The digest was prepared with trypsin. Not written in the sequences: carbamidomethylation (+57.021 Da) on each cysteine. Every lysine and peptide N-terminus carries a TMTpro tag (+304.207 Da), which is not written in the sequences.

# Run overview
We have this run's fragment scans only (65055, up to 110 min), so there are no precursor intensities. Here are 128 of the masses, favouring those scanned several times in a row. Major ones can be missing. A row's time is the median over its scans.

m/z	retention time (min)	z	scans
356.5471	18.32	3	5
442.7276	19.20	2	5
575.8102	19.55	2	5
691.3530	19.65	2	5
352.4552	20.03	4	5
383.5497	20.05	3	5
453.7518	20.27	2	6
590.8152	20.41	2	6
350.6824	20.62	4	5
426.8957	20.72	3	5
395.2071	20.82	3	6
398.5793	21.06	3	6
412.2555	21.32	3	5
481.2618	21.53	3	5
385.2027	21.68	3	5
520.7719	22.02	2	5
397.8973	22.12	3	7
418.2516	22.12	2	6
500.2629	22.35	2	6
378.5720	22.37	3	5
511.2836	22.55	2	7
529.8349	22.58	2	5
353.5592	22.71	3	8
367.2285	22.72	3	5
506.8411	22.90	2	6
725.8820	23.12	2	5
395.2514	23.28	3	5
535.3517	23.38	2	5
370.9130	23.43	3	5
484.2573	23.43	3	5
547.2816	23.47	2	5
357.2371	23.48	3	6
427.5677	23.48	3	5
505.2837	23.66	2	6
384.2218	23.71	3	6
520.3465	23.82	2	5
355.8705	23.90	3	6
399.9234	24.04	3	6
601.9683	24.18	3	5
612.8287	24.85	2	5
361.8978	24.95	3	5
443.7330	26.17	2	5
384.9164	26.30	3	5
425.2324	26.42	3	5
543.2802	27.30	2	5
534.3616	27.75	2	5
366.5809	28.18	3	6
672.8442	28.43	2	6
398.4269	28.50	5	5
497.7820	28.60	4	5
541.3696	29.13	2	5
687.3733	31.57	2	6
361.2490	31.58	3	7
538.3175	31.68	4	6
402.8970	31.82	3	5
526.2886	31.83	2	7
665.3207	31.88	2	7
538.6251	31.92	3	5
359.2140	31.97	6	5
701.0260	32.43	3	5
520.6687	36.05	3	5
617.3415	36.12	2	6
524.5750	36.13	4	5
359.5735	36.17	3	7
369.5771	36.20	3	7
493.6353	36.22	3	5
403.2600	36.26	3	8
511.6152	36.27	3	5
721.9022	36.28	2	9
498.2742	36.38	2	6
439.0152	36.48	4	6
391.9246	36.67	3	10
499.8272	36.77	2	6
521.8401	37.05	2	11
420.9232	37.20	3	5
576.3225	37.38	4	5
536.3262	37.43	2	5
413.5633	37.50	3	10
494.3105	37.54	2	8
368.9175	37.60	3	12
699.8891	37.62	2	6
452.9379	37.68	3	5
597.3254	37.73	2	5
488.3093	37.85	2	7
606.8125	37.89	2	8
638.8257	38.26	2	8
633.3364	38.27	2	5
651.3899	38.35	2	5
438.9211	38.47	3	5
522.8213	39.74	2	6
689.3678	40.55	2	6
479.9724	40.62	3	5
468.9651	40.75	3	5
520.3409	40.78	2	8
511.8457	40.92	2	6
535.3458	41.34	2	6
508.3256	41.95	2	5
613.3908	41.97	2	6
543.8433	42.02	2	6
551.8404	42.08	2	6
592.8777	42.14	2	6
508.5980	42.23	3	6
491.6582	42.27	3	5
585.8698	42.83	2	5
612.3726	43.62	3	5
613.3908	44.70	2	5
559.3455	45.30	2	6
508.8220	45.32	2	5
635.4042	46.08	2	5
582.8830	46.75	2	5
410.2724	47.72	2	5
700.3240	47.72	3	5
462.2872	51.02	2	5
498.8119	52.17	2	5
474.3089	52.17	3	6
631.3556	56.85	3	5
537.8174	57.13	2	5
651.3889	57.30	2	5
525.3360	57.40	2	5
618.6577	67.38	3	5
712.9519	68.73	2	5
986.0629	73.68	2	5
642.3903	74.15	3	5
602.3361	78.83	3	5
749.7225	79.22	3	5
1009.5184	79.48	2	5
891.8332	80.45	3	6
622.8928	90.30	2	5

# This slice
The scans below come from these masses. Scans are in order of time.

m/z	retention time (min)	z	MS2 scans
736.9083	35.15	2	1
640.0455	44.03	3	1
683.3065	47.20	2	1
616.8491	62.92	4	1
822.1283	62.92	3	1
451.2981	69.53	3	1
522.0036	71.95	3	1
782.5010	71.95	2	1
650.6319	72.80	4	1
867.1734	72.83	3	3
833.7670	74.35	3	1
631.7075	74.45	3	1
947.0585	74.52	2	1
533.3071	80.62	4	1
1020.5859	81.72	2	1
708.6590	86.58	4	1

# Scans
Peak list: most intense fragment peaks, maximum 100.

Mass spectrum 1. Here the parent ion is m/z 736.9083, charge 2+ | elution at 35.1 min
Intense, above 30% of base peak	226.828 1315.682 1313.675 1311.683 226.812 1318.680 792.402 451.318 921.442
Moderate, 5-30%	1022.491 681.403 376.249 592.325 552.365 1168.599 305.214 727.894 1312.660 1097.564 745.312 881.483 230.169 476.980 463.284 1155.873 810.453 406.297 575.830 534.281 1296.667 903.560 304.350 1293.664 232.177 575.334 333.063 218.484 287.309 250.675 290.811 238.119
Leading candidate: ASEAEETK
Match confidence: near certain, 99%
Next best: -
Peak labels: 305.214 is intact tag; 376.249 is b1; 451.318 is y1; 463.284 is b2; 552.365 is y2; 592.325 is b3; 681.403 is y3; 727.894 is prec-H2O^2; 792.402 is b5; 810.453 is y4; 881.483 is y5; 921.442 is b6; 1022.491 is b7; 1097.564 is y7

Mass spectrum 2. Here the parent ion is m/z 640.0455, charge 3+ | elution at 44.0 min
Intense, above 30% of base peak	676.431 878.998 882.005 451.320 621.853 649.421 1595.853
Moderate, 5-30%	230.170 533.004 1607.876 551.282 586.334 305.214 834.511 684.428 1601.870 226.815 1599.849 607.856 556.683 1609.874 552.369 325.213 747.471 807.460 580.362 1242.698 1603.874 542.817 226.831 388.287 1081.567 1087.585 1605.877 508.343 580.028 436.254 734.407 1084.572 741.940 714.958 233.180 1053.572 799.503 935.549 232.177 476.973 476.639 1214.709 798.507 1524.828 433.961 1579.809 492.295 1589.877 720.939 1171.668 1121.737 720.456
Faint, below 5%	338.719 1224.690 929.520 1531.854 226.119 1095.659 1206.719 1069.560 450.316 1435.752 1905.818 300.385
Leading candidate: MDKTSAPQK
Match confidence: near certain, 99%
Next best: -
Peak labels: 305.214 is intact tag; 338.719 is y3^2; 436.254 is b1; 451.320 is y1; 492.295 is b3^2; 542.817 is b4^2; 551.282 is b2; 586.334 is b5^2; 621.853 is b6^2; 676.431 is y3; 684.428 is y7^2; 734.407 is b8^2; 741.940 is y8^2; 747.471 is y4; 935.549 is y6; 1171.668 is b5; 1214.709 is a6; 1224.690 is b6-H2O; 1242.698 is b6

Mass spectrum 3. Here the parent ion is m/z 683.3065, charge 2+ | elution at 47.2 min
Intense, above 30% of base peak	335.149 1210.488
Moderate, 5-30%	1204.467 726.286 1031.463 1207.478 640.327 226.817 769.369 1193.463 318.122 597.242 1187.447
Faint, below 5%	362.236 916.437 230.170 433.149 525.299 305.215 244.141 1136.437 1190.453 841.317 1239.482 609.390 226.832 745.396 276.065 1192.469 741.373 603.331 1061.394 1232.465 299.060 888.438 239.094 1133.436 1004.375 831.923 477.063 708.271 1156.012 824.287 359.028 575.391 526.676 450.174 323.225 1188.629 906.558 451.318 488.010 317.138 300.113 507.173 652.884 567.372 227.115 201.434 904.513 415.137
Leading candidate: GYDEFDCR
Match confidence: near certain, 99%
Next best: -
Peak labels: 276.065 is int. DC; 305.215 is intact tag; 317.138 is y2-H2O; 318.122 is y2-NH3; 335.149 is y2; 362.236 is b1; 433.149 is y3-NH3; 450.174 is y3; 507.173 is int. DEFD; 525.299 is b2; 597.242 is y4; 640.327 is b3; 708.271 is y5-H2O; 726.286 is y5; 741.373 is a4; 769.369 is b4; 824.287 is y6-NH3; 841.317 is y6; 888.438 is a5; 916.437 is b5; 1004.375 is y7; 1031.463 is b6

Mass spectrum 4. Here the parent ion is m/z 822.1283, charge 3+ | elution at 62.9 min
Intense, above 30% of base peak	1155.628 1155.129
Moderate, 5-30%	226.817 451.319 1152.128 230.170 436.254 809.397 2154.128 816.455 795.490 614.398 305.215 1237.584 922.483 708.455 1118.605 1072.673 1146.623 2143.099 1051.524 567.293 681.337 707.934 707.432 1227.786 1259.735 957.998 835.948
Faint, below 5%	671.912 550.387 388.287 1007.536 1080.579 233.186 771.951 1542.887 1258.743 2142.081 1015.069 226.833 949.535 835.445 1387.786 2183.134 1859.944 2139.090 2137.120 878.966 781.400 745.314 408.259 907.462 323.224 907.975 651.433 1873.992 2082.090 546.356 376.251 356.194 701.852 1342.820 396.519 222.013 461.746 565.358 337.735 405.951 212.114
Leading candidate: MMNQIEADKSGTVK
Match confidence: near certain, 99%
Next best: -
Peak labels: 305.215 is intact tag; 356.194 is int. NQI; 408.259 is a1; 436.254 is b1; 451.319 is y1; 550.387 is y2; 567.293 is b2; 614.398 is y6^2; 651.433 is y3; 671.912 is y7^2; 681.337 is b3; 707.432 is y8^2; 707.934 is y8^2 M+1; 708.455 is y4; 771.951 is y9^2; 781.400 is a4; 795.490 is y5; 809.397 is b4; 816.455 is prec-NH3^3; 835.445 is b9^2; 835.948 is b9^2 M+1; 878.966 is b10^2; 907.462 is b11^2; 922.483 is b5; 949.535 is y12^2; 957.998 is b12^2; 1007.536 is b13^2; 1015.069 is y13^2; 1051.524 is b6; 1227.786 is y6; 1237.584 is b8; 1342.820 is y7; 1542.887 is y9

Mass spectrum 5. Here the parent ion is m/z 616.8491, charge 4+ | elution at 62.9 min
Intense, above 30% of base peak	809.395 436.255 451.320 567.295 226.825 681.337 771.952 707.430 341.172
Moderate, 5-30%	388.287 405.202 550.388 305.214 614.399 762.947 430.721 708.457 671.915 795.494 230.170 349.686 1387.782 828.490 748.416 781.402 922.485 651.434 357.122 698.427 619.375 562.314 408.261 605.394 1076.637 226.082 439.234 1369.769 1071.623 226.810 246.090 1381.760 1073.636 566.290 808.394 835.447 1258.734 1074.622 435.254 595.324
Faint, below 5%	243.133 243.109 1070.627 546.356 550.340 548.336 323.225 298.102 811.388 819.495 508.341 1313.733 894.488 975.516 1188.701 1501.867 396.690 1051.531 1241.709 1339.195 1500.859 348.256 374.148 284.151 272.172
The same neutral mass as scan 4, in a different charge state and at about the same time. Shared peaks include that scan's y2, y3, y4, y5, y6^2, y7^2, y8^2 and y9^2.
Leading candidate: MMNQIEADKSGTVK
Match confidence: near certain, 99%
Next best: -
Peak labels: 243.109 is int. NQ; 243.133 is int. IE; 246.090 is int. MN; 305.214 is intact tag; 374.148 is int. MNQ; 408.261 is a1; 436.255 is b1; 451.320 is y1; 548.336 is int. DK; 550.388 is y2; 567.295 is b2; 605.394 is y6-H2O^2; 614.399 is y6^2; 619.375 is int. ADK; 651.434 is y3; 671.915 is y7^2; 681.337 is b3; 698.427 is y8-H2O^2; 707.430 is y8^2; 708.457 is y4; 748.416 is int. EADK; 762.947 is y9-H2O^2; 771.952 is y9^2; 781.402 is a4; 795.494 is y5; 809.395 is b4; 819.495 is y10-H2O^2; 828.490 is y10^2; 835.447 is b9^2; 894.488 is a5; 922.485 is b5; 1051.531 is b6

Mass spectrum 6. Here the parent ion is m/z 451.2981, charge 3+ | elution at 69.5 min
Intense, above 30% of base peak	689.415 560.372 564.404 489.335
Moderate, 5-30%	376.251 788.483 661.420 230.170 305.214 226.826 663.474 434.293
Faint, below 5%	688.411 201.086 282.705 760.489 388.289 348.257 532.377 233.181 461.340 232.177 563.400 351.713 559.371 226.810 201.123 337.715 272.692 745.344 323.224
Leading candidate: ALAEVIK
Match confidence: toss-up, 60%
Next best: ALAEVLK, long shot, 30%
These differ only by I and L, which have the same mass.
Peak labels for the first candidate: 201.086 is int. AE; 282.705 is y2^2; 305.214 is intact tag; 348.257 is a1; 376.251 is b1; 434.293 is y1-NH3; 461.340 is a2; 489.335 is b2; 532.377 is a3; 560.372 is b3; 564.404 is y2; 661.420 is a4; 663.474 is y3; 689.415 is b4; 760.489 is a5; 788.483 is b5

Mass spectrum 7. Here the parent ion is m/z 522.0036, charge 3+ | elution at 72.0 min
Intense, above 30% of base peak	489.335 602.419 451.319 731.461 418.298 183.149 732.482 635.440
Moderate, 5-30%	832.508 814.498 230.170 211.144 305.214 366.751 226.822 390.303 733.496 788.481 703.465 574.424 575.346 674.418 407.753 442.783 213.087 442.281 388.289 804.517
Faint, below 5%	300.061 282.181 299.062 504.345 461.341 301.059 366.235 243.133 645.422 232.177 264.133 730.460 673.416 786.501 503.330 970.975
Leading candidate: IAIETPIAK
Match confidence: near certain, 99%
Next best: -
Peak labels: 183.149 is int. PI-CO; 211.144 is int. PI; 243.133 is int. IE; 282.181 is int. PIA; 305.214 is intact tag; 366.751 is y4^2; 390.303 is a1; 418.298 is b1; 451.319 is y1; 461.341 is a2; 489.335 is b2; 504.345 is y2-H2O; 574.424 is a3; 602.419 is b3; 635.440 is y3; 703.465 is a4; 731.461 is b4; 804.517 is a5; 814.498 is b5-H2O; 832.508 is b5

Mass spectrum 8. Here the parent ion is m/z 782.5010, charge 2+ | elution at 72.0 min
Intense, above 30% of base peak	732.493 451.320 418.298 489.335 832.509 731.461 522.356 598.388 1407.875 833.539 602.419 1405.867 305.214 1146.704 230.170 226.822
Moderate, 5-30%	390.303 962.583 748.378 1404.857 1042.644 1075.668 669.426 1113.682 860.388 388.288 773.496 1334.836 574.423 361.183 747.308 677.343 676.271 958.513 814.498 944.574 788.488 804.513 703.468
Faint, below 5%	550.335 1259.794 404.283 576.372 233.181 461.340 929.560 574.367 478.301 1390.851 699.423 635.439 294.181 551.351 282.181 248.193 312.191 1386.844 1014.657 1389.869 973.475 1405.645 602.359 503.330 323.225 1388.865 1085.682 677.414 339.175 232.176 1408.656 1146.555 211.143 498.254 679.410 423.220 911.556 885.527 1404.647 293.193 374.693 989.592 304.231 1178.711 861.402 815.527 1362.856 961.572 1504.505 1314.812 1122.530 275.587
Same neutral mass as scan 7, at another charge and at about the same time. Shared peaks include scan 7's b1, b2, b3, b4, b5, y1 and y3.
Leading candidate: IAIETPIAK
Match confidence: near certain, 99%
Next best: -
Peak labels: 211.143 is int. PI; 282.181 is int. PIA; 294.181 is int. TPI-H2O; 305.214 is intact tag; 312.191 is int. TPI; 390.303 is a1; 418.298 is b1; 451.320 is y1; 461.340 is a2; 489.335 is b2; 522.356 is y2; 574.423 is a3; 602.419 is b3; 635.439 is y3; 703.468 is a4; 731.461 is b4; 732.493 is y4; 773.496 is prec-H2O^2; 804.513 is a5; 814.498 is b5-H2O; 815.527 is y5-H2O; 832.509 is b5; 833.539 is y5; 911.556 is b6-H2O; 929.560 is b6; 944.574 is y6-H2O; 962.583 is y6; 1014.657 is a7; 1042.644 is b7; 1075.668 is y7; 1085.682 is a8; 1113.682 is b8; 1146.704 is y8

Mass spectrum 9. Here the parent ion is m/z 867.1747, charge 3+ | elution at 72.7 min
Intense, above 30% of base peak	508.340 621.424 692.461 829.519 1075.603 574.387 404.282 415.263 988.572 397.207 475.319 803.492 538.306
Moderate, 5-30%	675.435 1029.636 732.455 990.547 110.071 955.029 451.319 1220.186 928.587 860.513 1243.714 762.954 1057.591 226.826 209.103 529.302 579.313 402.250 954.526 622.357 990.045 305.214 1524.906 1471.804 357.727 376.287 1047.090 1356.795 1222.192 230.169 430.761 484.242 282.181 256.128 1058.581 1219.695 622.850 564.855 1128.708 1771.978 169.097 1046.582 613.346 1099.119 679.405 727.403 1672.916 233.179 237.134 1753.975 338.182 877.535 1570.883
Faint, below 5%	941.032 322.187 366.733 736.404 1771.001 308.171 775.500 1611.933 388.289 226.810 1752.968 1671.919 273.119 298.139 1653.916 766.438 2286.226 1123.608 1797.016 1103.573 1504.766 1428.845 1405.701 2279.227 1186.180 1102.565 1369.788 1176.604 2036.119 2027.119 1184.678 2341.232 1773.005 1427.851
Leading candidate: VAVTGAGQSPALDVTVHAIGK
Match confidence: near certain, 99%
Next best: -
Peak labels: 110.071 is immonium H; 169.097 is int. PA; 209.103 is int. HA; 237.134 is int. VH; 256.128 is int. SPA; 273.119 is int. GQS; 282.181 is int. PAL; 305.214 is intact tag; 308.171 is int. VHA; 322.187 is int. HAI; 338.182 is int. TVH; 376.287 is a1; 397.207 is int. PALD; 404.282 is b1; 415.263 is y5^2; 451.319 is y1; 475.319 is b2; 508.340 is y2; 564.855 is y8^2; 574.387 is b3; 621.424 is y3; 675.435 is b4; 692.461 is y4; 732.455 is b5; 762.954 is y12^2; 775.500 is a6; 803.492 is b6; 829.519 is y5; 860.513 is b7; 928.587 is y6; 954.526 is b17^2; 955.029 is b17^2 M+1; 988.572 is b8; 990.045 is b18^2; 990.547 is b18^2 M+1; 1029.636 is y7; 1046.582 is b19^2; 1047.090 is b19^2 M+1; 1057.591 is b9-H2O; 1058.581 is b9-NH3; 1075.603 is b9; 1128.708 is y8; 1427.851 is y11; 1428.845 is y11 M+1; 1471.804 is b13; 1524.906 is y12; 1570.883 is b14; 1611.933 is y13; 1653.916 is b15-H2O; 1671.919 is b15; 1672.916 is b15 M+1; 1752.968 is b16-H2O; 1753.975 is b16-NH3; 1771.001 is b16; 1797.016 is y15

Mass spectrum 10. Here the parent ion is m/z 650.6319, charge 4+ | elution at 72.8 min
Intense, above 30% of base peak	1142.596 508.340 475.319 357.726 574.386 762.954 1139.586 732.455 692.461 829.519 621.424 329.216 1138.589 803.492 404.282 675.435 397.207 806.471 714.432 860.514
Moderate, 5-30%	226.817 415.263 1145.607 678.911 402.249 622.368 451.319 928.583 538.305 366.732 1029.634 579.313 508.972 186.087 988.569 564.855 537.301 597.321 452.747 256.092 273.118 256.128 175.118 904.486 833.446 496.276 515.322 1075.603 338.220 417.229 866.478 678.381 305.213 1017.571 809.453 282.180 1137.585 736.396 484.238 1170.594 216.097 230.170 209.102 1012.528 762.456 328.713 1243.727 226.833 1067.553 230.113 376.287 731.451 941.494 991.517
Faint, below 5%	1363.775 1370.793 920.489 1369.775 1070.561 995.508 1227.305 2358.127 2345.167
The same neutral mass as scan 9, in a different charge state and at about the same time. Recurring here: that scan's y3, y4, y5, y5^2, y6, y7, y8^2 and y12^2.
Leading candidate: VAVTGAGQSPALDVTVHAIGK
Match confidence: near certain, 99%
Next best: -
Peak labels: 186.087 is int. GQ; 209.102 is int. HA; 216.097 is int. QS; 230.113 is int. TGA; 256.128 is int. SPA; 273.118 is int. GQS; 282.180 is int. PAL; 305.213 is intact tag; 338.220 is y4-NH3^2; 376.287 is a1; 397.207 is int. PALD; 404.282 is b1; 415.263 is y5^2; 451.319 is y1; 475.319 is b2; 496.276 is int. PALDV; 508.340 is y2; 508.972 is y12^3; 515.322 is y7^2; 564.855 is y8^2; 574.386 is b3; 597.321 is int. PALDVT; 621.424 is y3; 622.368 is y9^2; 675.435 is b4; 678.911 is y10^2; 692.461 is y4; 714.432 is y11^2; 732.455 is b5; 762.954 is y12^2; 803.492 is b6; 806.471 is y13^2; 829.519 is y5; 860.514 is b7; 928.583 is y6; 988.569 is b8; 1029.634 is y7; 1075.603 is b9; 1243.727 is y9

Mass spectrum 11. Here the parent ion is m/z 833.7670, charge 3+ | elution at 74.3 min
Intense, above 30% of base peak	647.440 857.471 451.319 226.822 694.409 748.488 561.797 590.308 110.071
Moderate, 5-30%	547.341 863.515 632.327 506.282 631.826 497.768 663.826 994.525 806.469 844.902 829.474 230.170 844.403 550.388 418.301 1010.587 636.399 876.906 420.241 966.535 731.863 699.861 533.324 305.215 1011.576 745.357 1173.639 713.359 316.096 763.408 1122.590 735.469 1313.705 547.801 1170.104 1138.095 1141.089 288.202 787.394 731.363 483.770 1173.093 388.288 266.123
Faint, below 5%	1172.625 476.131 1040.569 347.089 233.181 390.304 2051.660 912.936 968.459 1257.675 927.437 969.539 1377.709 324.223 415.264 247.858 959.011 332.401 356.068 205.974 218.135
Leading candidate: LEFYHQGM[+15.9949]YFDTPVK
Match confidence: near certain, 99%
Next best: -
Peak labels: 110.071 is immonium H; 266.123 is int. HQ; 305.215 is intact tag; 324.223 is y3^2; 390.304 is a1; 418.301 is b1; 451.319 is y1; 497.768 is b5^2; 547.341 is b2; 550.388 is y2; 561.797 is b6^2; 590.308 is b7^2; 647.440 is y3; 663.826 is b8^2; 694.409 is b3; 745.357 is b9^2; 748.488 is y4; 829.474 is a4; 857.471 is b4; 863.515 is y5; 966.535 is a5; 968.459 is y13-NH3^2; 994.525 is b5; 1010.587 is y6; 1122.590 is b6; 1173.639 is y7; 1313.705 is y9-CH4SO; 1377.709 is y9

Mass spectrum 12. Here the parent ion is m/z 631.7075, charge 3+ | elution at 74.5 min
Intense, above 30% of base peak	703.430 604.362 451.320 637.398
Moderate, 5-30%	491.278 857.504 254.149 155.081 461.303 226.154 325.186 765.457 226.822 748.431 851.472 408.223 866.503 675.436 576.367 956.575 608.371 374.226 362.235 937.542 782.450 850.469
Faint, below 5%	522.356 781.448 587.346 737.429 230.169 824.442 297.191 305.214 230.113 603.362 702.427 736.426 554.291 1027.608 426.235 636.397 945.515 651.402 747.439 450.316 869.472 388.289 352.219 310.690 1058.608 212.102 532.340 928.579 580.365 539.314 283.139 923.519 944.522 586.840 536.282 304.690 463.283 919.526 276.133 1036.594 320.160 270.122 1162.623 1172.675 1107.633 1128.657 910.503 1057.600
Leading candidate: GEIVPGVATQWK
Match confidence: near certain, 99%
Next best: -
Peak labels: 155.081 is int. PG; 212.102 is int. TQ-H2O; 230.113 is int. TQ; 254.149 is int. VPG; 305.214 is intact tag; 310.690 is y2-NH3^2; 325.186 is int. PGVA; 362.235 is b1; 426.235 is int. PGVAT; 451.320 is y1; 463.283 is a2; 491.278 is b2; 554.291 is int. PGVATQ; 576.367 is a3; 586.840 is y8-H2O^2; 604.362 is b3; 637.398 is y2; 675.436 is a4; 703.430 is b4; 748.431 is y3-NH3; 765.457 is y3; 857.504 is b6; 866.503 is y4; 919.526 is y5-H2O; 928.579 is a7; 937.542 is y5; 956.575 is b7; 1027.608 is b8; 1128.657 is b9; 1172.675 is y8-H2O
Apparently also in the isolation window: GGIYEVLAHAEK (3+), giving 532.340 is b3; 580.365 is y2; 651.402 is y3; 824.442 is b5; 923.519 is b6; 1036.594 is b7; 1107.633 is b8

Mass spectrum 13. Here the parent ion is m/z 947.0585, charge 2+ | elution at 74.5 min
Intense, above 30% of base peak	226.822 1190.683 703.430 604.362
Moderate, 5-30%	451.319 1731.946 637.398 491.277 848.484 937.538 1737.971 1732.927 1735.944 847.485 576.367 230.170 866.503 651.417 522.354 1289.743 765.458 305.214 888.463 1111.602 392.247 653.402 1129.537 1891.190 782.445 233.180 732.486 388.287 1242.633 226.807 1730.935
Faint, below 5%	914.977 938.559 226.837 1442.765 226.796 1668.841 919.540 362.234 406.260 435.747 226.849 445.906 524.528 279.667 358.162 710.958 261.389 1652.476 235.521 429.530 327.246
Same neutral mass as scan 12, in a different charge state and at about the same time. The peaks in common include scan 12's b2, b3, b4, y1, y2, y3, y4 and y5.
Leading candidate: GEIVPGVATQWK
Match confidence: near certain, 99%
Next best: -
Peak labels: 305.214 is intact tag; 362.234 is b1; 451.319 is y1; 491.277 is b2; 576.367 is a3; 604.362 is b3; 637.398 is y2; 703.430 is b4; 765.458 is y3; 866.503 is y4; 937.538 is y5; 1190.683 is y8; 1289.743 is y9

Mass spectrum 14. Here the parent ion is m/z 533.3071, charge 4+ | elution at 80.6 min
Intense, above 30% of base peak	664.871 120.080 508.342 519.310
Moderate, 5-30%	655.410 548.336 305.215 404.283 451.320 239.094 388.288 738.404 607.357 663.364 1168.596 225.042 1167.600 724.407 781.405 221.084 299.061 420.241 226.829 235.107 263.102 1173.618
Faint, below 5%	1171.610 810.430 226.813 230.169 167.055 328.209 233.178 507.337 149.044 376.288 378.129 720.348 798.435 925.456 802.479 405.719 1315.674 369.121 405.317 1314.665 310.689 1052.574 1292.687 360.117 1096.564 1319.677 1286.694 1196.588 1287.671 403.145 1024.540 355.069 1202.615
Leading candidate: VDFDKDFFGK
Match confidence: near certain, 99%
Next best: -
Peak labels: 120.080 is immonium F; 235.107 is int. DF-CO; 263.102 is int. DF; 305.215 is intact tag; 328.209 is y3^2; 376.288 is a1; 378.129 is int. DFD; 404.283 is b1; 451.320 is y1; 508.342 is y2; 519.310 is b2; 548.336 is int. DK; 607.357 is b5^2; 655.410 is y3; 663.364 is int. DKD; 664.871 is b6^2; 724.407 is y7-NH3^2; 738.404 is b7^2; 781.405 is b4; 802.479 is y4; 810.430 is int. DFDK

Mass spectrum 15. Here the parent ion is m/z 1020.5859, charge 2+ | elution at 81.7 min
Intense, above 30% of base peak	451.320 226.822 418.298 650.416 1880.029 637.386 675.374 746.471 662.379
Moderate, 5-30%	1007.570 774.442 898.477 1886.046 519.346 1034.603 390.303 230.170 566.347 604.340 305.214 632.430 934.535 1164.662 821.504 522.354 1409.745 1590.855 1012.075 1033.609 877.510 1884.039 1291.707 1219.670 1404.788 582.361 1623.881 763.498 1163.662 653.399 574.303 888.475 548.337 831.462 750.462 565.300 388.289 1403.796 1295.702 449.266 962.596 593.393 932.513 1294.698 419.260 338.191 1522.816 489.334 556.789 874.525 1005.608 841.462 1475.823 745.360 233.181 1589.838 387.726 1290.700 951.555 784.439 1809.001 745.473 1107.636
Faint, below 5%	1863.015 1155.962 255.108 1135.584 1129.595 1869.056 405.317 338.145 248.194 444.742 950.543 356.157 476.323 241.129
Leading candidate: ITLNMGVGEAIADK
Match confidence: near certain, 99%
Next best: -
Peak labels: 305.214 is intact tag; 390.303 is a1; 418.298 is b1; 451.320 is y1; 519.346 is b2; 548.337 is y2-H2O; 566.347 is y2; 632.430 is b3; 637.386 is y3; 746.471 is b4; 750.462 is y4; 821.504 is y5; 877.510 is b5; 934.535 is b6; 950.543 is y6; 1005.608 is a7; 1007.570 is y7; 1012.075 is prec-NH3^2; 1033.609 is b7; 1163.662 is y9; 1164.662 is y9 M+1; 1219.670 is b9; 1290.700 is b10; 1294.698 is y10; 1295.702 is y10 M+1; 1403.796 is b11; 1404.788 is b11 M+1; 1589.838 is b13

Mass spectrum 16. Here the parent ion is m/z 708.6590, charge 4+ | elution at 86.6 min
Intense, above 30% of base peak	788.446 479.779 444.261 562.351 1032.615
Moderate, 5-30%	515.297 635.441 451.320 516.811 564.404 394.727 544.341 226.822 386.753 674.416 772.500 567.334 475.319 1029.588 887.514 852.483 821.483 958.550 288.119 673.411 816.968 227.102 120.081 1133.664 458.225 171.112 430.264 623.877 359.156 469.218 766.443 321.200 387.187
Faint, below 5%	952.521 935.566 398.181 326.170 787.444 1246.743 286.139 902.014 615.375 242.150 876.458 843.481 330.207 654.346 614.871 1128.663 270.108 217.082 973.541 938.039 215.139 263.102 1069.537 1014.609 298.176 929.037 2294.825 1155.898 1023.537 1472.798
Leading candidate: GISPEVAAVATDAVLTPYHAIK
Match confidence: near certain, 99%
Next best: -
Peak labels: 171.112 is int. VA; 215.139 is int. LT; 217.082 is int. TD; 227.102 is int. PE; 242.150 is int. VAA; 270.108 is int. ATD-H2O; 286.139 is int. DAV; 288.119 is int. ATD; 298.176 is int. ISP; 326.170 is int. PEV; 359.156 is int. ATDA; 386.753 is y4^2; 387.187 is int. VATD; 398.181 is int. PYH; 451.320 is y1; 469.218 is int. PYHA; 475.319 is b2; 516.811 is y6^2; 544.341 is b3-H2O; 562.351 is b3; 564.404 is y2; 567.334 is y7^2; 614.871 is y8-H2O^2; 615.375 is y8-H2O^2 M+1; 623.877 is y8^2; 635.441 is y3; 673.411 is y9^2; 766.443 is y11^2; 772.500 is y4; 788.446 is b5; 816.968 is y12^2; 843.481 is y13-H2O^2; 852.483 is y13^2; 887.514 is b6; 902.014 is y14^2; 935.566 is y5; 958.550 is b7; 1029.588 is b8; 1032.615 is y6; 1128.663 is b9; 1133.664 is y7; 1246.743 is y8

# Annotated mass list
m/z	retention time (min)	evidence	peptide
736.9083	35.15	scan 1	ASEAEETK
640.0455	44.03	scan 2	MDKTSAPQK
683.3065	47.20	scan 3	GYDEFDCR
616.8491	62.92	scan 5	MMNQIEADKSGTVK
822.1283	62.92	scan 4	MMNQIEADKSGTVK
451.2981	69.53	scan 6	ALAEVIK (I or L uncertain)
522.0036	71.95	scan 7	IAIETPIAK
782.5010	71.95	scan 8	IAIETPIAK
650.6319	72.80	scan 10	VAVTGAGQSPALDVTVHAIGK
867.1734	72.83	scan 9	VAVTGAGQSPALDVTVHAIGK
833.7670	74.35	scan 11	LEFYHQGM[+15.9949]YFDTPVK
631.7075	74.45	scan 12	GEIVPGVATQWK
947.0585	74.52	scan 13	GEIVPGVATQWK
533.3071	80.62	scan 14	VDFDKDFFGK
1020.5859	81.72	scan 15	ITLNMGVGEAIADK
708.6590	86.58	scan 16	GISPEVAAVATDAVLTPYHAIK